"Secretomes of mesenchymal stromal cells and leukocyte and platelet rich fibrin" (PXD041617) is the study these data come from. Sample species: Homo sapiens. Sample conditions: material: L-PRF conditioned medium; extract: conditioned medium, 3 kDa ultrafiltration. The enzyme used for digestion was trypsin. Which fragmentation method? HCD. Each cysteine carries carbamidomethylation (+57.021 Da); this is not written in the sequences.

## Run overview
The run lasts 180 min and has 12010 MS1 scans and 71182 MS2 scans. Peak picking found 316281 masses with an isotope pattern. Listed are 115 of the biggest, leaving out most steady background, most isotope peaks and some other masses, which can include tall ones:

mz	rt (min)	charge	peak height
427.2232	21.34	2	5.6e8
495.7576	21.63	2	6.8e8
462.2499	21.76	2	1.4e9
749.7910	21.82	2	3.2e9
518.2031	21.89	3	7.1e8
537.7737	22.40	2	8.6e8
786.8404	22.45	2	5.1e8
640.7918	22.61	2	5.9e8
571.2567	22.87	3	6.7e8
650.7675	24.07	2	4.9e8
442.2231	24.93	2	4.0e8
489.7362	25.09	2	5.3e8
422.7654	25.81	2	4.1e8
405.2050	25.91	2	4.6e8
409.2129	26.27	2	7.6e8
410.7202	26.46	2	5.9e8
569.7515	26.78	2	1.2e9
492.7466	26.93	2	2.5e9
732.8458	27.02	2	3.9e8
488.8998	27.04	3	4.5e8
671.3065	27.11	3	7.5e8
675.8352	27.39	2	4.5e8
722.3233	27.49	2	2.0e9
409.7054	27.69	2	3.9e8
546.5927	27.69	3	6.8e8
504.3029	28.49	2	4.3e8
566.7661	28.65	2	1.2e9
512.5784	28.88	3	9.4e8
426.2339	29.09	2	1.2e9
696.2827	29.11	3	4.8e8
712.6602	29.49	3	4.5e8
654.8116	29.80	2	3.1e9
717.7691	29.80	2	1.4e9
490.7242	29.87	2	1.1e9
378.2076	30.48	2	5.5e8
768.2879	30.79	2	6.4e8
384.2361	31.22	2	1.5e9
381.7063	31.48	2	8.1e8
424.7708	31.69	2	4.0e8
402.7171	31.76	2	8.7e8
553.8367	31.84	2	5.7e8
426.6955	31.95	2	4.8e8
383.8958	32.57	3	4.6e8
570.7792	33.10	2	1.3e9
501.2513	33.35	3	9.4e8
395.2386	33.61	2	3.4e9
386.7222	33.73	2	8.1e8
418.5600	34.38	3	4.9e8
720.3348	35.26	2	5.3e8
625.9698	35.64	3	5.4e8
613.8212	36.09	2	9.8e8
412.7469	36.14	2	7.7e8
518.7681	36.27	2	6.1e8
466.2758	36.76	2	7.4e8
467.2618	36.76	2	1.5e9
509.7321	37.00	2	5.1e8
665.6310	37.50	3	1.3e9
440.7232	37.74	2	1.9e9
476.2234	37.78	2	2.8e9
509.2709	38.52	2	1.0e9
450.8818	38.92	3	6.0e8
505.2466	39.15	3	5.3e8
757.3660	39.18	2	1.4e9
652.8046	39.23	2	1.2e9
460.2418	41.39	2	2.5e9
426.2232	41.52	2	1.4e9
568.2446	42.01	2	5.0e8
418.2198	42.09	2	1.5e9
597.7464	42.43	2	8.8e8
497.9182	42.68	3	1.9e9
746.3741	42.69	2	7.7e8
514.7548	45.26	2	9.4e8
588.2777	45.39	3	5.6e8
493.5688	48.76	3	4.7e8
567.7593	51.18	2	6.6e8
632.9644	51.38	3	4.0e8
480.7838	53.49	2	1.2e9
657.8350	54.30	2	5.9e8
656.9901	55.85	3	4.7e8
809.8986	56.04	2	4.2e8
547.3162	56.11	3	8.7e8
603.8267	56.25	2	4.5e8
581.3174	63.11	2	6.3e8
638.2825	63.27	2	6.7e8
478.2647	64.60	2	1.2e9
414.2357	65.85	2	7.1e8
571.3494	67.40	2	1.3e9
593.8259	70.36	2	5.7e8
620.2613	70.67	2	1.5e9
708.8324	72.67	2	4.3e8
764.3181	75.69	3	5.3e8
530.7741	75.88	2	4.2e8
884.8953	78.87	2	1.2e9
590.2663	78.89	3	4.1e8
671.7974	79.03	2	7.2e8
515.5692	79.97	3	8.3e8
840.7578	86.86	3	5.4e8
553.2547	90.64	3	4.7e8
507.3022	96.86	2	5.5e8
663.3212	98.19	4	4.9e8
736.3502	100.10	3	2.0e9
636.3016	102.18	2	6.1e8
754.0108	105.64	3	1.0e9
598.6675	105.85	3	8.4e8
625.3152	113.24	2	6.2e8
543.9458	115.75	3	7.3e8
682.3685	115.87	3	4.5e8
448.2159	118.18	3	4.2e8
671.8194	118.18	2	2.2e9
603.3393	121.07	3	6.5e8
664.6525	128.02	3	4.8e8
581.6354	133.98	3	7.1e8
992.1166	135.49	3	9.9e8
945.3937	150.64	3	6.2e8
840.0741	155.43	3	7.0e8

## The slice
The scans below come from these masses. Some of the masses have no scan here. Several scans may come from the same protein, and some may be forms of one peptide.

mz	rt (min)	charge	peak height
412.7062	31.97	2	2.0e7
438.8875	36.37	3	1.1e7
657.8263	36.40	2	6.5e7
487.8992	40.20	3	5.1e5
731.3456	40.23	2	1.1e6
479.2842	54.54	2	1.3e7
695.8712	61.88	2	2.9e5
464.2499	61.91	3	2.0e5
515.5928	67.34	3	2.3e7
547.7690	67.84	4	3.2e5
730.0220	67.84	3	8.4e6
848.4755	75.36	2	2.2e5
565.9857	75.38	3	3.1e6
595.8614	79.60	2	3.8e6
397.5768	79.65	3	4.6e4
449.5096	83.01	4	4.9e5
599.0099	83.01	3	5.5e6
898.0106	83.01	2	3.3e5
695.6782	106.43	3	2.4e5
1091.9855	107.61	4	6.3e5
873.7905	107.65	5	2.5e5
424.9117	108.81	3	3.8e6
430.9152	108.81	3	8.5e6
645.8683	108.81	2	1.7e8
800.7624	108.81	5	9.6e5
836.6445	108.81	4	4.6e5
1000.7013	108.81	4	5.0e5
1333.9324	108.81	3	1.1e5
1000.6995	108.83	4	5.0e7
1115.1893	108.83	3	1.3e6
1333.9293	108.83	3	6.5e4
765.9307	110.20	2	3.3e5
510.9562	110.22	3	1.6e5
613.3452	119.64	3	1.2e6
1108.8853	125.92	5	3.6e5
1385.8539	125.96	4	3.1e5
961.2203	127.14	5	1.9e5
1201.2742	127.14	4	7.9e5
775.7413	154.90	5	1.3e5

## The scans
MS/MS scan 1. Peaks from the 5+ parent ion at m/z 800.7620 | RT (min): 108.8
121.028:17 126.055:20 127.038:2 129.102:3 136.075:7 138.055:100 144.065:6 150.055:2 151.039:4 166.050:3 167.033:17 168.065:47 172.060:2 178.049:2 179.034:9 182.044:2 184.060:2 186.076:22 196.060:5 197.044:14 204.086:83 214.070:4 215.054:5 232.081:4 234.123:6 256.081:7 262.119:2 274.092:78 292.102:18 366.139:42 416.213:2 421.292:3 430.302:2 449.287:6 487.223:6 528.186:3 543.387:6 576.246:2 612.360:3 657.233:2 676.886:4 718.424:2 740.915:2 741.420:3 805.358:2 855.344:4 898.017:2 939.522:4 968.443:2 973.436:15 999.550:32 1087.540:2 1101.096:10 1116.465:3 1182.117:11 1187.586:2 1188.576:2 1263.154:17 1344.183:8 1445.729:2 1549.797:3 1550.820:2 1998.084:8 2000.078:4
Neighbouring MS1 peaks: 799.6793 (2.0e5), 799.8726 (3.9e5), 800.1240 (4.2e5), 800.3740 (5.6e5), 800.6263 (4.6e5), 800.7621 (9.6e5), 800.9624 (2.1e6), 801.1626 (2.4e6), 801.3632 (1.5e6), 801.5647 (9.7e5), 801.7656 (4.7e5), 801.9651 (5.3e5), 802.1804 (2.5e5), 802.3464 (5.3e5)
Annotated peaks:
129.102 y1-H2O
136.075 immonium Y
138.055 HexNAc fragment oxonium
144.065 HexNAc fragment oxonium
168.065 HexNAc-2H2O oxonium
186.076 HexNAc-H2O oxonium
204.086 HexNAc oxonium
274.092 NeuAc-H2O oxonium
292.102 NeuAc oxonium
366.139 HexHexNAc oxonium
421.292 a4
430.302 y4
449.287 b4
528.186 Hex2HexNAc oxonium
543.387 y5
657.233 HexHexNAcNeuAc oxonium
898.017 Y0^2
999.550 Y1^2
1101.096 Y2^2
1182.117 Y3^2
1263.154 Y4^2
1344.183 Y5^2
1998.084 Y1
Top candidate: VVLHPN[Glycan:HexNAc4Hex5NeuAc2]YSQVDIGLIK
Confidence: fairly confident
Could also be: none in contention
Source protein: Haptoglobin (HP, P00738)

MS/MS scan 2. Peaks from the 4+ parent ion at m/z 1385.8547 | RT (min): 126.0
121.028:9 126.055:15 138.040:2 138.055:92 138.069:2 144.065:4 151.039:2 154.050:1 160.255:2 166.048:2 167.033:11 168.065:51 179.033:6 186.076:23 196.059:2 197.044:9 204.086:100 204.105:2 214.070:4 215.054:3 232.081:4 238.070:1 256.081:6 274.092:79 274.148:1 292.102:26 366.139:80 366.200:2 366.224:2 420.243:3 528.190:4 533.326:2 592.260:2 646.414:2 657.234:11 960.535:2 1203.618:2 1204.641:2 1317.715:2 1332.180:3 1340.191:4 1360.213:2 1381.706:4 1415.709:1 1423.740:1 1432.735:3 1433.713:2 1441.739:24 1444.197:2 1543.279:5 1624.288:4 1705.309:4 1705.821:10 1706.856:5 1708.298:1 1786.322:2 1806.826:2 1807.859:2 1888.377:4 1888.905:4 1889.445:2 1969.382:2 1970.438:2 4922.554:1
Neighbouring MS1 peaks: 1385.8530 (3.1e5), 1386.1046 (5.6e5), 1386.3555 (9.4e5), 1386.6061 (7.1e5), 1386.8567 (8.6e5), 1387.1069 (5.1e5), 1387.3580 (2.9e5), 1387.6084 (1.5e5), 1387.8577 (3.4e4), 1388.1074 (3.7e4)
Annotated peaks:
138.055 HexNAc fragment oxonium
144.065 HexNAc fragment oxonium
168.065 HexNAc-2H2O oxonium
186.076 HexNAc-H2O oxonium
204.086 HexNAc oxonium
274.092 NeuAc-H2O oxonium
292.102 NeuAc oxonium
366.139 HexHexNAc oxonium
420.243 y4
528.190 Hex2HexNAc oxonium
533.326 y5
592.260 b5
646.414 y6
657.234 HexHexNAcNeuAc oxonium
960.535 y8
1203.618 y10
1340.191 Y0^2
1441.739 Y1^2
1543.279 Y2^2
1624.288 Y3^2
1705.309 Y4^2
1705.821 Y4^2 iso1
Top candidate: MVSHHN[Glycan:HexNAc5Hex6NeuAc3]LTTGATLINEQWLLTTAK
Confidence: fairly confident
Could also be: none in contention
Source protein: Haptoglobin (HP, P00738) (or a close relative)

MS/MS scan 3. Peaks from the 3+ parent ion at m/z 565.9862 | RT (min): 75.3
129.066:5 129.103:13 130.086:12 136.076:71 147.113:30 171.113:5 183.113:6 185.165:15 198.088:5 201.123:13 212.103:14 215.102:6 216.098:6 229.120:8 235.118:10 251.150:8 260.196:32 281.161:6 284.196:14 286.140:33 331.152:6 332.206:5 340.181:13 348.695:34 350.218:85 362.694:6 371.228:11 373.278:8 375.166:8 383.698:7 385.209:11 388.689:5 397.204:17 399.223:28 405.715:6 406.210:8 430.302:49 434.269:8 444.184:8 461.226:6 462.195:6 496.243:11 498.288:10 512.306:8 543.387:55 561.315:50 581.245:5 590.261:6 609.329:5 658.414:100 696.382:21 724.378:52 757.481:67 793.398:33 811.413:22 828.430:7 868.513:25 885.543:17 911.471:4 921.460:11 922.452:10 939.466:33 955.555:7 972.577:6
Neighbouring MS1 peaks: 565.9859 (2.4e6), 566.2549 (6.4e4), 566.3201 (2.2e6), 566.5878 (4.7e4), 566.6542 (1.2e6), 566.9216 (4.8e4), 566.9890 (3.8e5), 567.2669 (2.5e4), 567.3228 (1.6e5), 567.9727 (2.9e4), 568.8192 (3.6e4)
Annotated peaks:
129.103 y1-H2O
130.086 y1-NH3
136.076 immonium Y
147.113 y1
171.113 int(IG)
185.165 a2
198.088 int(SQ-H2O)
201.123 int(DI-CO)
212.103 int(PN)
215.102 int(VD)
216.098 int(SQ)
229.120 int(DI)
235.118 int(HP)
251.150 int(LH)
260.196 y2
281.161 b5^2
284.196 int(IGL)
286.140 int(DIG)
332.206 b3-H2O
350.218 b3
362.694 b6^2
373.278 y3
375.166 int(PNY)
385.209 int(VDIG)
397.204 b7-H2O^2
399.223 int(DIGL)
406.210 b7^2
430.302 y4
434.269 y8-H2O^2
462.195 int(PNYS)
543.387 y5
561.315 b5
590.261 int(PNYSQ)
658.414 y6
696.382 a6
724.378 b6
757.481 y7
793.398 b7-H2O
811.413 b7
868.513 y8-NH3
885.543 y8
911.471 a8
921.460 b8-H2O
922.452 b8-NH3
939.466 b8
955.555 y9-NH3
972.577 y9
Top candidate: VLHPNYSQVDIGLIK
Confidence: confident
Could also be: none in contention
Source protein: Haptoglobin (HP, P00738)

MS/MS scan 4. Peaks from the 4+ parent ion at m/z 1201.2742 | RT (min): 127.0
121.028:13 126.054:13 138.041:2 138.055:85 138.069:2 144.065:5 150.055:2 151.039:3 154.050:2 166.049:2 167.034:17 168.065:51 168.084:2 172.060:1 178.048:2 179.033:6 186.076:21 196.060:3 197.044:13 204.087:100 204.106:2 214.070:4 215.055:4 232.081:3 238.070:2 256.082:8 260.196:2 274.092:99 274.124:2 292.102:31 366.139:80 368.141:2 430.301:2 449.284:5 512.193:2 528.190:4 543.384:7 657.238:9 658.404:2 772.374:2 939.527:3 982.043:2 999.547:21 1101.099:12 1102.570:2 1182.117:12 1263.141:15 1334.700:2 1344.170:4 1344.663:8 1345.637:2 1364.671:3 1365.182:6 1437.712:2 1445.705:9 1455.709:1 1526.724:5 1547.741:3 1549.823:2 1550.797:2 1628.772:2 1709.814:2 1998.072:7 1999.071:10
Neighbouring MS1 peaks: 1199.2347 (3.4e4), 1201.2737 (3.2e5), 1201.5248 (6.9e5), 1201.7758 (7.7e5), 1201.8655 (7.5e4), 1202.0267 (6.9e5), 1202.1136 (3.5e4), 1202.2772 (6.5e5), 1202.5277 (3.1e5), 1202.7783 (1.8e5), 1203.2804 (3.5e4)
Annotated peaks:
138.055 HexNAc fragment oxonium
144.065 HexNAc fragment oxonium
168.065 HexNAc-2H2O oxonium
186.076 HexNAc-H2O oxonium
204.087 HexNAc oxonium
260.196 y2
274.092 NeuAc-H2O oxonium
292.102 NeuAc oxonium
366.139 HexHexNAc oxonium
430.301 y4
449.284 b4
512.193 HexHexNAcFuc oxonium
528.190 Hex2HexNAc oxonium
543.384 y5
657.238 HexHexNAcNeuAc oxonium
658.404 y6
999.547 Y1^2
1182.117 Y3^2
1263.141 Y4^2
1344.170 Y5^2
1344.663 Y5^2 iso1
1998.072 Y1
1999.071 Y1 iso1
Top candidate: VVLHPN[Glycan:HexNAc5Hex6Fuc1NeuAc3]YSQVDIGLIK
Confidence: fairly confident
Could also be: none in contention
Source protein: Haptoglobin (HP, P00738)

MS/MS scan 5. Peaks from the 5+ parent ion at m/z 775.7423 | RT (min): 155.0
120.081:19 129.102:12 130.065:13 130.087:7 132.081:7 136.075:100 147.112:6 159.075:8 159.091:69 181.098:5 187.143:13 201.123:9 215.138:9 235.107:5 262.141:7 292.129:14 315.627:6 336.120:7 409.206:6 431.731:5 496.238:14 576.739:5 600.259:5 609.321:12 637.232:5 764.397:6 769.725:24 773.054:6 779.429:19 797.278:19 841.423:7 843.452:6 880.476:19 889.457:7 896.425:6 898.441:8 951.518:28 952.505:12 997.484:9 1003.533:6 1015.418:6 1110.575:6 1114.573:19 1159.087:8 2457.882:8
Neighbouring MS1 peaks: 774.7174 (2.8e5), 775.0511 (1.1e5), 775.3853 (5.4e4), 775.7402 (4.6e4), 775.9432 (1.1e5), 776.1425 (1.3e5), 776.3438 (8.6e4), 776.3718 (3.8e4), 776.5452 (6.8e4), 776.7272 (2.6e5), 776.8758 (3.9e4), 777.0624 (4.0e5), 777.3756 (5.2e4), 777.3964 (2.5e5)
Annotated peaks:
120.081 immonium F
129.102 y1-H2O
130.087 y1-NH3
136.075 immonium Y
147.112 y1
159.075 int(SA)
159.091 immonium W
201.123 int(LS)
235.107 int(YA)
262.141 y2
292.129 b2
336.120 int(YGD)
409.206 y3
431.731 y8-H2O^2
496.238 y4
609.321 y5
779.429 y7
797.278 b6
880.476 y8
951.518 y9
1114.573 y10
Top candidate: YQEDTCYGDAGSAFAVHDLEEDTWYATGILSFDK
Confidence: fairly confident
Could also be: none in contention
Source protein: Haptoglobin (HP, P00738)

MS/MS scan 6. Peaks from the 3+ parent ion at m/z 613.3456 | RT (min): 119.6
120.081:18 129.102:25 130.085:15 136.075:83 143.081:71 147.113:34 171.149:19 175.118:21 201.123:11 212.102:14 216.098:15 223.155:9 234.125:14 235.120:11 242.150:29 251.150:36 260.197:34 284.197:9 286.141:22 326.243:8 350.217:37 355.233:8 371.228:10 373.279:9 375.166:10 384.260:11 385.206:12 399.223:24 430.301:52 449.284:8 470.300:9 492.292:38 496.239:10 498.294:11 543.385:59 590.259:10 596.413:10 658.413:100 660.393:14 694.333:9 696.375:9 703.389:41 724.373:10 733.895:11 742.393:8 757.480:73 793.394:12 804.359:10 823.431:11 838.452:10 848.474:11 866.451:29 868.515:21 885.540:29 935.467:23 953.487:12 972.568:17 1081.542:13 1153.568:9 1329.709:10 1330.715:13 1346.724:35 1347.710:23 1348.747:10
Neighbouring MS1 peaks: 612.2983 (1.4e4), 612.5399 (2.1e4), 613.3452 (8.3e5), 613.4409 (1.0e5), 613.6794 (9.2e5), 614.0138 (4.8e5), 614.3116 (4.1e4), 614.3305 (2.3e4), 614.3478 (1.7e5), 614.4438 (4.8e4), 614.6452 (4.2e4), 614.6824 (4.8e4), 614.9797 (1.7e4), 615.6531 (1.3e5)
Relative to scan 3, this peptide measures about 142.08 Da heavier. Recurring here: that scan's y2, y3, y4, y5, y6, y7, y8 and y9. Shifted by that mass: that scan's b3 to 492.292 (b4 here), b5 to 703.389 (b6 here), b6 to 866.451 (b7 here), b7 to 953.487 (b8 here), b8 to 1081.542 (b9 here).
Annotated peaks:
129.102 y1-H2O
130.085 y1-NH3
136.075 immonium Y
143.081 b1
147.113 y1
212.102 int(PN)
216.098 int(SQ)
223.155 int(LH-CO)
235.120 int(HP)
242.150 b2
251.150 int(LH)
260.197 y2
284.197 int(IGL)
286.141 int(DIG)
350.217 int(VLH)
355.233 b3
373.279 y3
375.166 int(PNY)
385.206 int(VDIG)
399.223 int(DIGL)
430.301 y4
492.292 b4
543.385 y5
590.259 int(PNYSQ)
658.413 y6
703.389 b6
724.373 b13-H2O^2
742.393 y13^2
757.480 y7
838.452 a7
848.474 y15^2
866.451 b7
868.515 y8-NH3
885.540 y8
935.467 b8-H2O
953.487 b8
972.568 y9
1081.542 b9
1329.709 y12-NH3
1330.715 y12-NH3 iso1
1346.724 y12
Top candidate: [Carbamyl]-VVLHPNYSQVDIGLIK
Confidence: fairly confident
Could also be: none in contention
Source protein: Haptoglobin (HP, P00738)

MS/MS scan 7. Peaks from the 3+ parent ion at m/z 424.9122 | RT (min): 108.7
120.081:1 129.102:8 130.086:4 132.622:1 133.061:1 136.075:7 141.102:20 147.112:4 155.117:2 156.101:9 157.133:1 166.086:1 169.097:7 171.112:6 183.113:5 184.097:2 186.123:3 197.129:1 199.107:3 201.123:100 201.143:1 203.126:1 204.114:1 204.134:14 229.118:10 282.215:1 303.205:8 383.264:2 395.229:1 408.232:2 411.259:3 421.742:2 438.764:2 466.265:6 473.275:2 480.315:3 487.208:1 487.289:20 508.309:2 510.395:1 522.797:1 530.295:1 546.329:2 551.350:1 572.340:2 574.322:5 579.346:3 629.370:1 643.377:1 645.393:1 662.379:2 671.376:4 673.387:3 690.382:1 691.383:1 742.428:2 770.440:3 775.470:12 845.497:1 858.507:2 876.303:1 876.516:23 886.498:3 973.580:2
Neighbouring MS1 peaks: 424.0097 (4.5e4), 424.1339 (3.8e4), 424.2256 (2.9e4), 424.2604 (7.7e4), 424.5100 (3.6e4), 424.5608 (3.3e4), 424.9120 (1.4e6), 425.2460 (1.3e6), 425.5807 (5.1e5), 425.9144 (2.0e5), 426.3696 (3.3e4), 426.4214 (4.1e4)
Annotated peaks:
129.102 y1-H2O
130.086 y1-NH3
136.075 immonium Y
141.102 int(AP-CO)
147.112 y1
169.097 int(AP)
171.112 int(PT-CO)
186.123 y2-H2O
197.129 int(LT[Dehydrated])
199.107 int(PT)
201.123 a2
204.134 y2
229.118 b2
303.205 y3
395.229 int(PTLT[Dehydrated])
411.259 int(TLT[Dehydrated]L)
438.764 y8^2
466.265 y4
473.275 int(LT[Dehydrated]LY)
487.289 y9^2
508.309 int(PTLT[Dehydrated]L)
579.346 y5
662.379 y6
671.376 int(PTLT[Dehydrated]LY)
775.470 y7
858.507 y8-H2O
876.516 y8
Top candidate: DIAPTLT[Dehydrated]LYVGK
Confidence: leaning
Could also be: DIAPT[Dehydrated]LTLYVGK (doubtful)
Source protein: Haptoglobin (HP, P00738) (or a close relative)

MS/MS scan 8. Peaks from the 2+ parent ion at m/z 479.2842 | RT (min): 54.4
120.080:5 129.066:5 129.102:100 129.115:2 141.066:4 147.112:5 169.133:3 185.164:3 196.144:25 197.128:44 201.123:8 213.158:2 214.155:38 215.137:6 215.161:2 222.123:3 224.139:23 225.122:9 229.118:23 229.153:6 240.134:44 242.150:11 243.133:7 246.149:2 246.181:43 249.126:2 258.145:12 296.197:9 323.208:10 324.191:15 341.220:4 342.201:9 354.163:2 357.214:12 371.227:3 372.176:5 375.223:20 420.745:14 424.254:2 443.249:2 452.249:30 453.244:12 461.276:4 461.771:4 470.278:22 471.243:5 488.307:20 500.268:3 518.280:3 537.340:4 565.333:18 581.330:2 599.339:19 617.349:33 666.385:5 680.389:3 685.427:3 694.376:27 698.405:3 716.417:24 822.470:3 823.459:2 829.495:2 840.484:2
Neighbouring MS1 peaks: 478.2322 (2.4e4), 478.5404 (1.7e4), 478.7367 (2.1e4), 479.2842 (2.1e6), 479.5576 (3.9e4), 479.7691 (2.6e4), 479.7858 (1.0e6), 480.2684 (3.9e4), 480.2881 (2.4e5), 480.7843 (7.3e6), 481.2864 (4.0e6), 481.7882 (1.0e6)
Annotated peaks:
185.164 int(LV-CO)
201.123 int(VE-CO)
213.158 int(LV)
214.155 a2
215.137 int(EI-CO)
215.161 a2 iso1
224.139 b2-H2O
225.122 b2-NH3
229.118 int(VE)
229.153 y2-NH3
240.134 int(EK-H2O)
242.150 b2
243.133 int(EI)
246.181 y2
258.145 int(EK)
323.208 b3-H2O
324.191 b3-NH3
341.220 b3
342.201 int(LVE)
354.163 int(EIE-H2O)
357.214 y3-H2O
371.227 int(IEK)
372.176 int(EIE)
375.223 y3
420.745 b7^2
452.249 b4-H2O
470.278 prec-H2O^2
471.243 int(VEIE)
488.307 y4
500.268 int(EIEK)
565.333 b5-H2O
599.339 y5-H2O
617.349 y5
694.376 b6-H2O
698.405 y6-H2O
716.417 y6
822.470 b7-H2O
823.459 b7-NH3
829.495 y7
840.484 b7
Top candidate: QLVEIEKV
Confidence: confident
Could also be: none in contention
Source protein: Haptoglobin (HP, P00738) (or a close relative)

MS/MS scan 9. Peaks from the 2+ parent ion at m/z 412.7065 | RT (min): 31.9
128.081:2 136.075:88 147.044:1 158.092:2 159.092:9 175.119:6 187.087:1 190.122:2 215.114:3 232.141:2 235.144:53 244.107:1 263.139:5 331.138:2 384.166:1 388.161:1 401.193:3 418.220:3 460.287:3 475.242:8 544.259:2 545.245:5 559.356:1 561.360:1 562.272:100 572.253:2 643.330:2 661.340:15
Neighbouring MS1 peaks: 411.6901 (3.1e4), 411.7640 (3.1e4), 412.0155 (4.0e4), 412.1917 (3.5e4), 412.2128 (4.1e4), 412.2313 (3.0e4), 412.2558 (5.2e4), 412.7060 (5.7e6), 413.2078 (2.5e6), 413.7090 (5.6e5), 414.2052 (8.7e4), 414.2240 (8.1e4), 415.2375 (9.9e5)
Annotated peaks:
136.075 immonium Y
158.092 y1-NH3
159.092 immonium W
175.119 y1
215.114 y2-NH3
232.141 y2
235.144 a2
244.107 int(GW)
263.139 b2
331.138 int(SGW)
388.161 int(SGWG)
401.193 y3-NH3
418.220 y3
475.242 y4
544.259 y5-H2O
545.245 y5-NH3
562.272 y5
643.330 y6-H2O
661.340 y6
Top candidate: YVSGWGR
Confidence: confident
Could also be: none in contention
Source protein: Haptoglobin (HP, P00738) (or a close relative)

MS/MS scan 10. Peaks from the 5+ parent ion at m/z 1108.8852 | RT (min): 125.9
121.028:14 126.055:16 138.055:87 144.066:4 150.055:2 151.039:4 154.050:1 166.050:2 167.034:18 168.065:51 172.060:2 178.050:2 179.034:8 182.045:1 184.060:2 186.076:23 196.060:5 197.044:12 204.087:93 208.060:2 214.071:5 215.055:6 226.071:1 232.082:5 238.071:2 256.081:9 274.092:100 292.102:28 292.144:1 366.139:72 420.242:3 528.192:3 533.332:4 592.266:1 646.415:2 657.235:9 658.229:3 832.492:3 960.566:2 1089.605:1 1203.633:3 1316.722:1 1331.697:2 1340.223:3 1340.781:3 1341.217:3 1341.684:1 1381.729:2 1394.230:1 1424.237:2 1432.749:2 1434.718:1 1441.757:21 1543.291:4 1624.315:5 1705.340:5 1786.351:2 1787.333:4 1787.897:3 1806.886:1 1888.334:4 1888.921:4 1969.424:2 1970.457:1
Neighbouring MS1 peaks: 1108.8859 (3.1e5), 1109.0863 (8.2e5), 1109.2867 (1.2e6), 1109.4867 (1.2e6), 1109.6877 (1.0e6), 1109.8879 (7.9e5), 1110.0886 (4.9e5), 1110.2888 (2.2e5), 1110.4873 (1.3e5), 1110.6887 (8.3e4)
Annotated peaks:
138.055 HexNAc fragment oxonium
144.066 HexNAc fragment oxonium
168.065 HexNAc-2H2O oxonium
186.076 HexNAc-H2O oxonium
204.087 HexNAc oxonium
274.092 NeuAc-H2O oxonium
292.102 NeuAc oxonium
366.139 HexHexNAc oxonium
420.242 y4
528.192 Hex2HexNAc oxonium
533.332 y5
592.266 b5
646.415 y6
657.235 HexHexNAcNeuAc oxonium
832.492 y7
960.566 y8
1089.605 y9
1203.633 y10
1316.722 y11
1340.223 Y0^2
1441.757 Y1^2
1543.291 Y2^2
1624.315 Y3^2
1705.340 Y4^2
1786.351 Y5^2
Top candidate: MVSHHN[Glycan:HexNAc5Hex6NeuAc3]LTTGATLINEQWLLTTAK
Confidence: fairly confident
Could also be: none in contention
Source protein: Haptoglobin (HP, P00738) (or a close relative)

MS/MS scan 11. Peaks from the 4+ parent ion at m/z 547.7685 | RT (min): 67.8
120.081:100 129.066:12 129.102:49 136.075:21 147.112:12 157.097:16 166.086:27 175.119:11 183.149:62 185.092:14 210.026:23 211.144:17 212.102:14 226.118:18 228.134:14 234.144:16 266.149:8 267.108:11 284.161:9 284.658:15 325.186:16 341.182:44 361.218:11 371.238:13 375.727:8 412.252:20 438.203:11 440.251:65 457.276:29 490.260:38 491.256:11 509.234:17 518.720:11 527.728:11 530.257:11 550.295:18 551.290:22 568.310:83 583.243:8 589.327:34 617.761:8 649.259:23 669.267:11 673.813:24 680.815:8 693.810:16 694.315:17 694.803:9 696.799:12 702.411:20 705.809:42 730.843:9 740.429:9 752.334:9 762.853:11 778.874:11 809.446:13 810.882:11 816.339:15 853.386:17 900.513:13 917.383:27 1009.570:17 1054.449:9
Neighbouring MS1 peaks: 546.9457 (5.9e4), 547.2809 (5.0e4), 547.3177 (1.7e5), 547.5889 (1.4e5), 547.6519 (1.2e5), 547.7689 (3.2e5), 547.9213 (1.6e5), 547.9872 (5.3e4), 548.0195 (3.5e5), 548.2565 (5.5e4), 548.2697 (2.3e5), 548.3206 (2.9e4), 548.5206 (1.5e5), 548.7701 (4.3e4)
Annotated peaks:
120.081 immonium F
129.066 int(AG)
129.102 y1-H2O
147.112 y1
157.097 a2
183.149 int(PI-CO)
185.092 b2
211.144 int(PI)
226.118 int(QP)
228.134 int(VQ)
234.144 y2
266.149 b3-H2O
267.108 int(EH)
284.161 b3
325.186 int(VQP)
341.182 b4
412.252 a5
438.203 y4
440.251 b5
509.234 y5
518.720 y9-H2O^2
527.728 y9^2
550.295 b6-H2O
551.290 b6-NH3
568.310 b6
583.243 y10-H2O^2
649.259 y11^2
669.267 y6
673.813 y12-CH4SO^2
696.799 y12-H2O^2
705.809 y12^2
752.334 y7-CH4SO
778.874 y14-CH4SO^2
810.882 y14^2
816.339 y7
853.386 y8-CH4SO
917.383 y8
1054.449 y9
Top candidate: SPVGVQPILNEHTFCAGM[Oxidation]SK
Confidence: confident
Could also be: none in contention
Source protein: Haptoglobin (HP, P00738)
Likely co-fragmented peptide: KVPQVSTPTLVEVSR (3+), giving y1 175.119, y3 361.218, y4 490.260, y5 589.327, y6 702.411, b7 740.429, y8 900.513

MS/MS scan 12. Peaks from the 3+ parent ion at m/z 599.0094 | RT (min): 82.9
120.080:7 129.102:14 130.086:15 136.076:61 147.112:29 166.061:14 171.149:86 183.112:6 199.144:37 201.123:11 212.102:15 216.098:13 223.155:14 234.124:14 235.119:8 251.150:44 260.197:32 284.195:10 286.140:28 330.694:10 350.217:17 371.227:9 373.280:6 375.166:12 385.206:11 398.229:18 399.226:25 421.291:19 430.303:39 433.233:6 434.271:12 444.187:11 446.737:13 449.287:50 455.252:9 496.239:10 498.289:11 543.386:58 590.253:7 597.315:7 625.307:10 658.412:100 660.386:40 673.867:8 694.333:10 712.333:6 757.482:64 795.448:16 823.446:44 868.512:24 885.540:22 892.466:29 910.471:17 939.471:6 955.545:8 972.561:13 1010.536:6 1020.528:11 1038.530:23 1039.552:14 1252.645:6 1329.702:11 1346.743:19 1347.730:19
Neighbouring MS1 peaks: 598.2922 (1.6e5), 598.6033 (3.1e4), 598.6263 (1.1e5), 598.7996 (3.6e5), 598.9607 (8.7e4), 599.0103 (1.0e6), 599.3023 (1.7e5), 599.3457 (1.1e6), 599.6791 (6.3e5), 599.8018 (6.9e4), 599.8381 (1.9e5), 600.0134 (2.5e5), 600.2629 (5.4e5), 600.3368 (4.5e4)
Against scan 6, the neutral mass is about 43.01 Da lighter. Recurring here: that scan's y3, y4, y5, y6, y7, y8, y9 and y12. Moved by the same mass: scan 6's b2 to 199.144, b4 to 449.287, b6 to 660.386, b7 to 823.446, b8 to 910.471.
Annotated peaks:
129.102 y1-H2O
130.086 y1-NH3
136.076 immonium Y
147.112 y1
171.149 a2
199.144 b2
212.102 int(PN)
216.098 int(SQ)
223.155 int(LH-CO)
235.119 int(HP)
251.150 int(LH)
260.197 y2
284.195 int(IGL)
286.140 int(DIG)
330.694 b6^2
350.217 int(VLH)
373.280 y3
375.166 int(PNY)
385.206 int(VDIG)
399.226 int(DIGL)
421.291 a4
430.303 y4
434.271 y8-H2O^2
446.737 b8-H2O^2
449.287 b4
543.386 y5
590.253 int(PNYSQ)
658.412 y6
660.386 b6
673.867 y12^2
757.482 y7
795.448 a7
823.446 b7
868.512 y8-NH3
885.540 y8
892.466 b8-H2O
910.471 b8
955.545 y9-NH3
972.561 y9
1010.536 a9
1020.528 b9-H2O
1038.530 b9
1252.645 b11
1329.702 y12-NH3
1346.743 y12
Top candidate: VVLHPNYSQVDIGLIK
Confidence: confident
Could also be: none in contention
Source protein: Haptoglobin (HP, P00738)

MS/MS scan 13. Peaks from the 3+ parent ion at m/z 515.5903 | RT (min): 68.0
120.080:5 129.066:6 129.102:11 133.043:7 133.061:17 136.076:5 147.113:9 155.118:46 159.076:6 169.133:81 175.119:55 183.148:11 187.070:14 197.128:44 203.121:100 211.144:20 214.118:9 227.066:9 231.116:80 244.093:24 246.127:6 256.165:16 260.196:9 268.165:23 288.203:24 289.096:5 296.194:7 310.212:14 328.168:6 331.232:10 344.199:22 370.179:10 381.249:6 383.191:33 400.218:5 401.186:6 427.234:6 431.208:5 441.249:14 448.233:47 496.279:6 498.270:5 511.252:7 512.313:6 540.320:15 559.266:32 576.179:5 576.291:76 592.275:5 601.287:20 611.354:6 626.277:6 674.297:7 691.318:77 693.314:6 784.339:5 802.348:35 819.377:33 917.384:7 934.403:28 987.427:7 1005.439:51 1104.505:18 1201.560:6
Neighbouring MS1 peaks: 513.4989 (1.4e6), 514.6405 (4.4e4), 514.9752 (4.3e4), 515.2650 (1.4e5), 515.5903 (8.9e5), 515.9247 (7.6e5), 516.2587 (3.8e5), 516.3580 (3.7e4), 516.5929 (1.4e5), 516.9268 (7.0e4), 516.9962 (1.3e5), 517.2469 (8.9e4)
Annotated peaks:
133.043 immonium C(cam)
159.076 int(AD-CO)
169.133 int(PV-CO)
175.119 y1
183.148 int(LP-CO)
187.070 int(AD)
197.128 int(PV)
203.121 a2
211.144 int(LP)
231.116 b2
244.093 int(DQ)
268.165 int(PVA)
288.203 y2
289.096 int(QC)
310.212 int(LPV)
344.199 b3
381.249 int(LPVA)
383.191 int(PVAD)
401.186 y6-H2O^2
431.208 y3-NH3
441.249 b4
448.233 y3
511.252 int(PVADQ)
540.320 b5
559.266 y4-NH3
576.291 y4
592.275 y10-H2O^2
601.287 y10^2
611.354 b6
626.277 int(PVADQD)
674.297 y5-NH3
691.318 y5
802.348 y6-NH3
819.377 y6
917.384 y7-NH3
934.403 y7
987.427 y8-H2O
1005.439 y8
1104.505 y9
1201.560 y10
Top candidate: VMLPVADQDQCIR
Confidence: confident
Could also be: none in contention
Source protein: Haptoglobin (HP, P00738)

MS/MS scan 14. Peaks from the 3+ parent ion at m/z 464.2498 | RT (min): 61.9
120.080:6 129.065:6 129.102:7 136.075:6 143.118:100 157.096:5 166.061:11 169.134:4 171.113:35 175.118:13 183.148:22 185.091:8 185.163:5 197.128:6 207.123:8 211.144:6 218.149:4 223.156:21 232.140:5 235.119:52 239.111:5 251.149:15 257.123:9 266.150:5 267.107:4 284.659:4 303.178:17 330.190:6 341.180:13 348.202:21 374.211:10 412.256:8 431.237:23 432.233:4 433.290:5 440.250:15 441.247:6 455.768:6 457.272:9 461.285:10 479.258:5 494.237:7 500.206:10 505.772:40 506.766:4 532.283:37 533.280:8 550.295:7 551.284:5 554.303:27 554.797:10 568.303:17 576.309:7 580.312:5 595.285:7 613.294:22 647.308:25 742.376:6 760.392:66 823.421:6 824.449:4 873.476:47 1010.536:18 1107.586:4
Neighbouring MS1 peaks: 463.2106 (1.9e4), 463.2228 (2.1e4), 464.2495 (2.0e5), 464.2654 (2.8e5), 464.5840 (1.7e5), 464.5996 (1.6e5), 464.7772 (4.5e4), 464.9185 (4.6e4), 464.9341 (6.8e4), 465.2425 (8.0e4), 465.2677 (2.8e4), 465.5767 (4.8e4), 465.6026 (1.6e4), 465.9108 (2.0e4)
Compared with scan 11, this peptide measures about 797.32 Da lighter. Recurring here: scan 11's b2, b4, b5 and b6. Shifted by that mass, divided by the ion's charge: scan 11's y9^2 to 129.065 (y2^2 here).
Annotated peaks:
129.065 y2^2
157.096 a2
185.091 b2
239.111 y2-H2O
257.123 y2
266.150 b3-H2O
341.180 b4
412.256 a5
440.250 b5
500.206 y4
550.295 b6-H2O
551.284 b6-NH3
554.303 y10^2
568.303 b6
595.285 y5-H2O
613.294 y5
823.421 y7
1107.586 y10
Top candidate: SPVGVQPILNEHT
Confidence: confident
Could also be: none in contention
Source protein: Haptoglobin (HP, P00738) (or a close relative)

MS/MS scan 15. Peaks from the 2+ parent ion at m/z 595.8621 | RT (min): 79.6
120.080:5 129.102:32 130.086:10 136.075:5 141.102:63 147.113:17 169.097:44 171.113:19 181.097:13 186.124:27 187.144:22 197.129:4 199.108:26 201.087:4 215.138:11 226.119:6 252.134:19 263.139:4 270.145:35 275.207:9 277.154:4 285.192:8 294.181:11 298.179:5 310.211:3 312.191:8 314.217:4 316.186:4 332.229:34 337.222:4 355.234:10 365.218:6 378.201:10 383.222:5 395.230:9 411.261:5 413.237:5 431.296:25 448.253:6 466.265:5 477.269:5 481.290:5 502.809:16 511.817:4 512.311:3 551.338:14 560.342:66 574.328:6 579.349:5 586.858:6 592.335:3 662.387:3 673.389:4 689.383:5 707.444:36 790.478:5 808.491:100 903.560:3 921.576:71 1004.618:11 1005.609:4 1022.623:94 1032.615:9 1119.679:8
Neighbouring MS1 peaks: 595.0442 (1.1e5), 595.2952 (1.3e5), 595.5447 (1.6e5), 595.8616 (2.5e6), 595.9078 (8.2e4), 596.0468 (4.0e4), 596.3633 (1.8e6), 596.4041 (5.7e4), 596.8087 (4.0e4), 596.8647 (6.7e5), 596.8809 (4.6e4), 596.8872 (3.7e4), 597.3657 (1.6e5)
Annotated peaks:
129.102 y1-H2O
130.086 y1-NH3
136.075 immonium Y
141.102 a2
147.113 y1
169.097 b2
171.113 int(PT-CO)
181.097 int(PT-H2O)
186.124 int(GK)
187.144 int(TL-CO)
197.129 int(TL-H2O)
199.108 int(PT)
215.138 int(TL)
252.134 b3-H2O
263.139 int(YV)
270.145 b3
275.207 y2
277.154 int(LY)
285.192 int(VGK)
294.181 int(PTL-H2O)
312.191 int(PTL)
314.217 y3-H2O
316.186 int(TLT)
332.229 y3
365.218 b4-H2O
378.201 int(TLY)
413.237 int(PTLT)
431.296 y4
448.253 int(YVGK)
466.265 b5-H2O
477.269 int(TLYV)
502.809 y9-H2O^2
511.817 y9^2
551.338 y10-H2O^2
560.342 y10^2
579.349 b6-H2O
586.858 prec-H2O^2
689.383 int(PTLTLY)
707.444 y6
790.478 y7-H2O
808.491 y7
903.560 y8-H2O
921.576 y8
1004.618 y9-H2O
1022.623 y9
1119.679 y10
Top candidate: APTLTLYVGKK
Confidence: confident
Could also be: none in contention
Source protein: Haptoglobin (HP, P00738) (or a close relative)

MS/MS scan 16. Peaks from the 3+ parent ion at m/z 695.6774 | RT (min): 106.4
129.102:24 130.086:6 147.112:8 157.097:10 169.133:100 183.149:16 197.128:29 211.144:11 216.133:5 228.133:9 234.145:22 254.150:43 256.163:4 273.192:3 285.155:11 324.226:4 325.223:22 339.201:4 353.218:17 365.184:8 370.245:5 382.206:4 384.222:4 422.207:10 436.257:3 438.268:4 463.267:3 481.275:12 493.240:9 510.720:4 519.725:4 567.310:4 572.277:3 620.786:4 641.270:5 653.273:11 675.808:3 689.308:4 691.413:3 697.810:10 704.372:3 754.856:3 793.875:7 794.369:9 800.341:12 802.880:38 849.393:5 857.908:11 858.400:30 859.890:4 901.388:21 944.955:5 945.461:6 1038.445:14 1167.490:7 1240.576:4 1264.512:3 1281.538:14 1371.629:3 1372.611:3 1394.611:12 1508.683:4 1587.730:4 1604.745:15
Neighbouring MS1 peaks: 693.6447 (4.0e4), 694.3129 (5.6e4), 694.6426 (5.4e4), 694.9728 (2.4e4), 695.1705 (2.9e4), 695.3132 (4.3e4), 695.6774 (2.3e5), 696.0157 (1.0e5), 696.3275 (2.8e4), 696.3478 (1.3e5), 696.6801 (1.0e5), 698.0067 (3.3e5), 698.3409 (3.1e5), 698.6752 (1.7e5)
Annotated peaks:
129.102 y1-H2O
130.086 y1-NH3
147.112 y1
157.097 int(VG)
169.133 a2
183.149 int(PI-CO)
197.128 b2
211.144 int(PI)
216.133 y2-H2O
228.133 int(VQ)
234.145 y2
254.150 b3
256.163 int(VGV)
285.155 int(GVQ)
324.226 int(PIL)
325.223 a4
339.201 int(QPI)
353.218 b4
365.184 y3
382.206 int(GVQP)
384.222 int(VGVQ)
422.207 y4
438.268 int(VQPI)
463.267 b5-H2O
481.275 b5
493.240 y5
510.720 y9-H2O^2
519.725 y9^2
567.310 int(PILNE)
641.270 y11^2
653.273 y6
689.308 y12-NH3^2
691.413 b7
697.810 y12^2
704.372 int(PILNEH)
793.875 y14-H2O^2
794.369 y14-NH3^2
800.341 y7
802.880 y14^2
857.908 y15-H2O^2
858.400 y15-NH3^2
901.388 y8
944.955 y17^2
945.461 y17^2 iso1
1038.445 y9
1167.490 y10
1264.512 y11-NH3
1281.538 y11
1394.611 y12
1587.730 y14-NH3
1604.745 y14
Top candidate: PVGVQPILNEHTFCAGMSK
Confidence: confident
Could also be: none in contention
Source protein: Haptoglobin (HP, P00738)

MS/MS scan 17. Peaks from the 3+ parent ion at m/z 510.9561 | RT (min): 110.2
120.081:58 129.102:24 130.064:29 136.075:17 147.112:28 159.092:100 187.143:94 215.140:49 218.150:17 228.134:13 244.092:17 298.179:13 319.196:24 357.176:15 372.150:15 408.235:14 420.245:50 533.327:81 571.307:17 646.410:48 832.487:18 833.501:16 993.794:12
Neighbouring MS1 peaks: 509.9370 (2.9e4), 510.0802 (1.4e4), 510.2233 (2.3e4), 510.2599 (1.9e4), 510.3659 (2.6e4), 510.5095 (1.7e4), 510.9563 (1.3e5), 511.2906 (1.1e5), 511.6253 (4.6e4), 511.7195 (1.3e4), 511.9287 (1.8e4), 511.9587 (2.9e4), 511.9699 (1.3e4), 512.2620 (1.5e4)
Annotated peaks:
129.102 y1-H2O
147.112 y1
159.092 immonium W
187.143 a2
215.140 b2
218.150 y2
228.134 int(IN)
244.092 int(NE)
319.196 y3
357.176 int(INE)
372.150 int(NEQ)
408.235 y7-NH3^2
420.245 y4
533.327 y5
571.307 b5
646.410 y6
832.487 y7
Top candidate: TLINEQWLLTTAK
Confidence: confident
Could also be: none in contention
Source protein: Haptoglobin (HP, P00738) (or a close relative)

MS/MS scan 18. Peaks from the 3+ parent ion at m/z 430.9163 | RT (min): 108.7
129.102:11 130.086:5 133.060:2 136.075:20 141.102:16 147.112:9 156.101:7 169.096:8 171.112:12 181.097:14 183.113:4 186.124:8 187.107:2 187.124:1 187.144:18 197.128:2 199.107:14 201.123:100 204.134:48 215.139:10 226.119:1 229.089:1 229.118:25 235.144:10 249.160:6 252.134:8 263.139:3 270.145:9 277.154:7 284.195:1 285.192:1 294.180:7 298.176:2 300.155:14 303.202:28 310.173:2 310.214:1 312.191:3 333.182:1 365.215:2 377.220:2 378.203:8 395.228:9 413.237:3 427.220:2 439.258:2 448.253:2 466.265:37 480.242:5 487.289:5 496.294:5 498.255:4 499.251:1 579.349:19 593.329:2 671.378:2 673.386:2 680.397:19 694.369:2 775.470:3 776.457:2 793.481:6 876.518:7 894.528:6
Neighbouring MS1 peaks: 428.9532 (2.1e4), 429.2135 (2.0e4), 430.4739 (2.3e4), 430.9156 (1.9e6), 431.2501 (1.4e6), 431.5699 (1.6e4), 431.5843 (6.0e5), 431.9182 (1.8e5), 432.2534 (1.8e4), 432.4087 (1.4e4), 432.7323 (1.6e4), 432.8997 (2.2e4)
Annotated peaks:
129.102 y1-H2O
130.086 y1-NH3
136.075 immonium Y
141.102 int(AP-CO)
147.112 y1
169.096 int(AP)
171.112 int(PT-CO)
181.097 int(PT-H2O)
186.124 y2-H2O
187.107 y2-NH3
187.124 y2-H2O iso1
187.144 int(TL-CO)
197.128 int(TL-H2O)
199.107 int(PT)
201.123 a2
204.134 y2
215.139 int(TL)
229.118 b2
235.144 int(YV-CO)
249.160 int(LY-CO)
252.134 int(APT-H2O)
263.139 int(YV)
270.145 int(APT)
277.154 int(LY)
285.192 y3-H2O
294.180 int(PTL-H2O)
300.155 b3
303.202 y3
312.191 int(PTL)
378.203 int(TLY)
413.237 int(PTLT)
439.258 y8-NH3^2
448.253 y4-H2O
466.265 y4
480.242 b5-H2O
487.289 y9-H2O^2
496.294 y9^2
498.255 b5
579.349 y5
593.329 b6-H2O
680.397 y6
694.369 b7-H2O
775.470 y7-H2O
776.457 y7-NH3
793.481 y7
876.518 y8-H2O
894.528 y8
Top candidate: DIAPTLTLYVGK
Confidence: confident
Could also be: none in contention
Source protein: Haptoglobin (HP, P00738) (or a close relative)

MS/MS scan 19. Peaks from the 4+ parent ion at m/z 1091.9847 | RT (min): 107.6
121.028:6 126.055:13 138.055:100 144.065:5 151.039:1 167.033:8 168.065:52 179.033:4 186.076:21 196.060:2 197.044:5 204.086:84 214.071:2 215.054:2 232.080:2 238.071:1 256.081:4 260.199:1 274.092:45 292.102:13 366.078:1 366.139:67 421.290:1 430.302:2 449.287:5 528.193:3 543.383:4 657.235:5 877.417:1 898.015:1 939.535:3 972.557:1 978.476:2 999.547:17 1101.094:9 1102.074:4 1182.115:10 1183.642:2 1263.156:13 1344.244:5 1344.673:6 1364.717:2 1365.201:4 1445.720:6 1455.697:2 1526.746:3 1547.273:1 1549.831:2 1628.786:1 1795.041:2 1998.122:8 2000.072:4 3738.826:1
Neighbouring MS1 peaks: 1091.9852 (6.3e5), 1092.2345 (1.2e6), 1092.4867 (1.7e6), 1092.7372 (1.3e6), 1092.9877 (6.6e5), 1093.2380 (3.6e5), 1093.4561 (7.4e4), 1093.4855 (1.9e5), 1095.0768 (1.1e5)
Annotated peaks:
138.055 HexNAc fragment oxonium
144.065 HexNAc fragment oxonium
168.065 HexNAc-2H2O oxonium
186.076 HexNAc-H2O oxonium
204.086 HexNAc oxonium
260.199 y2
274.092 NeuAc-H2O oxonium
292.102 NeuAc oxonium
366.139 HexHexNAc oxonium
421.290 a4
430.302 y4
449.287 b4
528.193 Hex2HexNAc oxonium
543.383 y5
657.235 HexHexNAcNeuAc oxonium
898.015 Y0^2
972.557 y9
999.547 Y1^2
1101.094 Y2^2
1182.115 Y3^2
1263.156 Y4^2
1795.041 Y0
1998.122 Y1
Top candidate: VVLHPN[Glycan:HexNAc5Hex6NeuAc2]YSQVDIGLIK
Confidence: fairly confident
Could also be: none in contention
Source protein: Haptoglobin (HP, P00738)

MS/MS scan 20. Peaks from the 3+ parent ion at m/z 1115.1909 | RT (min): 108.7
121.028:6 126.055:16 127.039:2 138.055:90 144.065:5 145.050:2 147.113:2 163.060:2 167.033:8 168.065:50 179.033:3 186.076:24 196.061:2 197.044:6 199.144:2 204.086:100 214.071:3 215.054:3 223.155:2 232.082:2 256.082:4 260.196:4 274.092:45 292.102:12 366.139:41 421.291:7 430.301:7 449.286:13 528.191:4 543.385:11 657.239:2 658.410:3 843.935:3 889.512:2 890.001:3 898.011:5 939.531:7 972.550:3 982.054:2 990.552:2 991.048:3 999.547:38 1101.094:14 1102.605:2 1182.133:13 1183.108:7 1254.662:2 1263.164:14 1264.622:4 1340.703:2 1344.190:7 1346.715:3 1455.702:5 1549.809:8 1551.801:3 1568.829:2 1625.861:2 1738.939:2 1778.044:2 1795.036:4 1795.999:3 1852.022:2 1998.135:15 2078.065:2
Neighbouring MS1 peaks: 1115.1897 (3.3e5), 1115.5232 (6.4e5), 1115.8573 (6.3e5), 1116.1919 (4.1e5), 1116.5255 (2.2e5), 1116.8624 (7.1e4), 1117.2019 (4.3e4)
Annotated peaks:
138.055 HexNAc fragment oxonium
144.065 HexNAc fragment oxonium
147.113 y1
168.065 HexNAc-2H2O oxonium
186.076 HexNAc-H2O oxonium
199.144 b2
204.086 HexNAc oxonium
260.196 y2
274.092 NeuAc-H2O oxonium
292.102 NeuAc oxonium
366.139 HexHexNAc oxonium
421.291 a4
430.301 y4
449.286 b4
528.191 Hex2HexNAc oxonium
543.385 y5
657.239 HexHexNAcNeuAc oxonium
658.410 y6
898.011 Y0^2
999.547 Y1^2
1101.094 Y2^2
Top candidate: VVLHPN[Glycan:HexNAc3Hex4NeuAc1]YSQVDIGLIK
Confidence: fairly confident
Could also be: none in contention
Source protein: Haptoglobin (HP, P00738)

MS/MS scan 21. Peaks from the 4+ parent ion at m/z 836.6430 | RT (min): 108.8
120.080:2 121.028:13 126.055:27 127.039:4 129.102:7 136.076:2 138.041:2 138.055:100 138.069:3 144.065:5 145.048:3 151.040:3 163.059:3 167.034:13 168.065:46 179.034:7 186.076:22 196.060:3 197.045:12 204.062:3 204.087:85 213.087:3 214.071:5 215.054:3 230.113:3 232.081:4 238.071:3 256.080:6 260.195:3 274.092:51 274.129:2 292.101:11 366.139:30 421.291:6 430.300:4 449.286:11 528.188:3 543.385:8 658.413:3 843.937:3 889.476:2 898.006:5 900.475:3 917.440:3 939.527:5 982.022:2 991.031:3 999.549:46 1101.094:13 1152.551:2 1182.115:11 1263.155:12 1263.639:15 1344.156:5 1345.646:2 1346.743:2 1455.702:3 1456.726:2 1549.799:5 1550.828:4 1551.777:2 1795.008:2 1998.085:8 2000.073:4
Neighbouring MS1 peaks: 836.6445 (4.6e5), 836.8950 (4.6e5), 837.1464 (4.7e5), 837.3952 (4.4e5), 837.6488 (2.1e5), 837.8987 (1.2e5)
Annotated peaks:
129.102 y1-H2O
136.076 immonium Y
138.055 HexNAc fragment oxonium
144.065 HexNAc fragment oxonium
168.065 HexNAc-2H2O oxonium
186.076 HexNAc-H2O oxonium
204.087 HexNAc oxonium
260.195 y2
274.092 NeuAc-H2O oxonium
292.101 NeuAc oxonium
366.139 HexHexNAc oxonium
421.291 a4
430.300 y4
449.286 b4
528.188 Hex2HexNAc oxonium
543.385 y5
658.413 y6
898.006 Y0^2
999.549 Y1^2
1101.094 Y2^2
1182.115 Y3^2
1344.156 Y5^2
1346.743 y12
1795.008 Y0
1998.085 Y1
Top candidate: VVLHPN[Glycan:HexNAc3Hex4NeuAc1]YSQVDIGLIK
Confidence: fairly confident
Could also be: none in contention
Source protein: Haptoglobin (HP, P00738)

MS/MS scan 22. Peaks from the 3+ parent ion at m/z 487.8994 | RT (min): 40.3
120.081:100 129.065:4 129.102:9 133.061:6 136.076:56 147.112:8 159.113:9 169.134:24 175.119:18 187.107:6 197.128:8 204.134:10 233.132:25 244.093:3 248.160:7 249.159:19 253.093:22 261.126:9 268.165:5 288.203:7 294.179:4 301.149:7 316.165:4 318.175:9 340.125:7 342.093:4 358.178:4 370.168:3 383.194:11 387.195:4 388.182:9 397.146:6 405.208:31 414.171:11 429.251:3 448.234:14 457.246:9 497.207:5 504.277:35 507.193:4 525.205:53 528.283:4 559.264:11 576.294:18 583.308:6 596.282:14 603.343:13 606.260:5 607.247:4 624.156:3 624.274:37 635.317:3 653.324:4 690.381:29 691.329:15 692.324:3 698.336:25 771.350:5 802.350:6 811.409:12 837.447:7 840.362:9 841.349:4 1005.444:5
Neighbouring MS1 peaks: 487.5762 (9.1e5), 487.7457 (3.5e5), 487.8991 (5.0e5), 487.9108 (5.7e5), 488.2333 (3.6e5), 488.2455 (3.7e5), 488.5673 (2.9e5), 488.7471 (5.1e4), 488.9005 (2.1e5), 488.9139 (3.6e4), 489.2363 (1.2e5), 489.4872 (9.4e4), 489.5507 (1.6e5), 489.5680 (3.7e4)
Against scan 13, the neutral mass is about 83.07 Da lighter. Recurring here: that scan's y1, y2, y3, y4, y5 and y8. Shifted by that mass: that scan's b3 to 261.126 (b2 here), b4 to 358.178 (b3 here), b5 to 457.246 (b4 here), b6 to 528.283 (b5 here).
Annotated peaks:
175.119 y1
197.128 b2-CH4SO
233.132 a2
261.126 b2
288.203 y2
294.179 b3-CH4SO
358.178 b3
429.251 a4
448.234 y3
457.246 b4
528.283 b5
559.264 y4-NH3
576.294 y4
691.329 y5
802.350 y6-NH3
1005.444 y8
Top candidate: M[Oxidation]LPVADQDQCIR
Confidence: confident
Could also be: none in contention
Source protein: Haptoglobin (HP, P00738)

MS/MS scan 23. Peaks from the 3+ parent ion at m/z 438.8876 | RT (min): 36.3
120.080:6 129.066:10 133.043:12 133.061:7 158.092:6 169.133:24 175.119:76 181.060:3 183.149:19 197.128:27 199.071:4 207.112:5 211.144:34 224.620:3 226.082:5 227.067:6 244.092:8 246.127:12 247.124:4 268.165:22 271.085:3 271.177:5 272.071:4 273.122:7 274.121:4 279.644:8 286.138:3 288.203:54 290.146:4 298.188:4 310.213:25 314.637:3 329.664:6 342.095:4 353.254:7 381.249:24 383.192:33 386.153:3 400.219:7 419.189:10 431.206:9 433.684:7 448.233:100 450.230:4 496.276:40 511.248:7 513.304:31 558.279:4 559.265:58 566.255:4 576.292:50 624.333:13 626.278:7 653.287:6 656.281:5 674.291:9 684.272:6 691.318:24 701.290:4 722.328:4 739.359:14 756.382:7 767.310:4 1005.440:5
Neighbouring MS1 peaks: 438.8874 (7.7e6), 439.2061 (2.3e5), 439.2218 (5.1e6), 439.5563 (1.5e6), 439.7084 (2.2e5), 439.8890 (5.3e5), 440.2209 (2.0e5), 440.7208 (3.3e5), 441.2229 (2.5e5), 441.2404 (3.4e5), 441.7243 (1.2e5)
Against scan 13, this peptide measures about 230.11 Da lighter. Shared peaks include that scan's y1, y2, y3, y4, y5 and y8. Moved by the same mass: that scan's b4 to 211.144 (b2 here), b5 to 310.213 (b3 here), b6 to 381.249 (b4 here).
Annotated peaks:
133.043 immonium C(cam)
158.092 y1-NH3
169.133 int(PV-CO)
175.119 y1
183.149 a2
197.128 int(PV)
211.144 b2
224.620 y3^2
244.092 int(DQ)
246.127 int(CI-CO)
268.165 int(PVA)
271.177 y2-NH3
274.121 int(CI)
286.138 int(VAD)
288.203 y2
310.213 b3
353.254 a4
381.249 b4
383.192 int(PVAD)
431.206 y3-NH3
448.233 y3
496.276 b5
511.248 int(PVADQ)
558.279 y4-H2O
559.265 y4-NH3
576.292 y4
624.333 b6
626.278 int(PVADQD)
674.291 y5-NH3
691.318 y5
722.328 b7-NH3
739.359 b7
1005.440 y8
Top candidate: LPVADQDQCIR
Confidence: confident
Could also be: none in contention
Source protein: Haptoglobin (HP, P00738)

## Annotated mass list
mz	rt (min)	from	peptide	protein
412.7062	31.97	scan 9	YVSGWGR	HP (or a close relative)
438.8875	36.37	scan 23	LPVADQDQCIR	HP
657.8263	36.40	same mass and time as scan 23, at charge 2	LPVADQDQCIR	HP
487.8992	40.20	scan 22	M[Oxidation]LPVADQDQCIR	HP
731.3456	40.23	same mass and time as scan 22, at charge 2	M[Oxidation]LPVADQDQCIR	HP
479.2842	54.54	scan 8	QLVEIEKV	HP (or a close relative)
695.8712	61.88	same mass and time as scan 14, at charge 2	SPVGVQPILNEHT	HP (or a close relative)
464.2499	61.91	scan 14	SPVGVQPILNEHT	HP (or a close relative)
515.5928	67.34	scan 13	VMLPVADQDQCIR	HP
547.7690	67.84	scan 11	SPVGVQPILNEHTFCAGM[Oxidation]SK	HP
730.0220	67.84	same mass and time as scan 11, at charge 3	SPVGVQPILNEHTFCAGM[Oxidation]SK	HP
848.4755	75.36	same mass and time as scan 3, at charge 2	VLHPNYSQVDIGLIK	HP
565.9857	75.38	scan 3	VLHPNYSQVDIGLIK	HP
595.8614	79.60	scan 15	APTLTLYVGKK	HP (or a close relative)
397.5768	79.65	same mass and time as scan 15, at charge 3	APTLTLYVGKK	HP (or a close relative)
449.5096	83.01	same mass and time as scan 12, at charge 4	VVLHPNYSQVDIGLIK	HP
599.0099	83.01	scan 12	VVLHPNYSQVDIGLIK	HP
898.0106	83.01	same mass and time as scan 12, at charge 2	VVLHPNYSQVDIGLIK	HP
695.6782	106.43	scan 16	PVGVQPILNEHTFCAGMSK	HP
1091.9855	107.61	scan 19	VVLHPN[Glycan:HexNAc5Hex6NeuAc2]YSQVDIGLIK	HP
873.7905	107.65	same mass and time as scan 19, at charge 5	VVLHPN[Glycan:HexNAc5Hex6NeuAc2]YSQVDIGLIK	HP
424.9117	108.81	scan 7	DIAPTLT[Dehydrated]LYVGK (site uncertain)	HP (or a close relative)
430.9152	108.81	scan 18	DIAPTLTLYVGK	HP (or a close relative)
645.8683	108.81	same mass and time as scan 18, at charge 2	DIAPTLTLYVGK	HP (or a close relative)
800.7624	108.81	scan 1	VVLHPN[Glycan:HexNAc4Hex5NeuAc2]YSQVDIGLIK	HP
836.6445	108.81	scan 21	VVLHPN[Glycan:HexNAc3Hex4NeuAc1]YSQVDIGLIK	HP
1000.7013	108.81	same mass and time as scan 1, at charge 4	VVLHPN[Glycan:HexNAc4Hex5NeuAc2]YSQVDIGLIK	HP
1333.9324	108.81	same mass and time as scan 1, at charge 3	VVLHPN[Glycan:HexNAc4Hex5NeuAc2]YSQVDIGLIK	HP
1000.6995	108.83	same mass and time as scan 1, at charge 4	VVLHPN[Glycan:HexNAc4Hex5NeuAc2]YSQVDIGLIK	HP
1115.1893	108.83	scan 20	VVLHPN[Glycan:HexNAc3Hex4NeuAc1]YSQVDIGLIK	HP
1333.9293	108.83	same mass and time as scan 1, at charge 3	VVLHPN[Glycan:HexNAc4Hex5NeuAc2]YSQVDIGLIK	HP
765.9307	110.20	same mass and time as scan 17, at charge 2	TLINEQWLLTTAK	HP (or a close relative)
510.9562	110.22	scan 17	TLINEQWLLTTAK	HP (or a close relative)
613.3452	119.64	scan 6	[Carbamyl]-VVLHPNYSQVDIGLIK	HP
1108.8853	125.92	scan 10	MVSHHN[Glycan:HexNAc5Hex6NeuAc3]LTTGATLINEQWLLTTAK	HP (or a close relative)
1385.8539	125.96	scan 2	MVSHHN[Glycan:HexNAc5Hex6NeuAc3]LTTGATLINEQWLLTTAK	HP (or a close relative)
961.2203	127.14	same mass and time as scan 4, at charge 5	VVLHPN[Glycan:HexNAc5Hex6Fuc1NeuAc3]YSQVDIGLIK	HP
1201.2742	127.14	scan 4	VVLHPN[Glycan:HexNAc5Hex6Fuc1NeuAc3]YSQVDIGLIK	HP
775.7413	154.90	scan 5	YQEDTCYGDAGSAFAVHDLEEDTWYATGILSFDK	HP

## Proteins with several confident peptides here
- Scans 1, 2, 3, 4, 5, 6, 7, 8, 9, 10, 11, 12, 13, 14, 15, 16, 17, 18, 19, 20, 21, 22 and 23: 15 peptides of Haptoglobin (HP, P00738). These scans cover residues 179-202, 216-251, 280-286, 299-311 and 326-379 of its 406 residues. 7 of the peptides could also come from a close relative.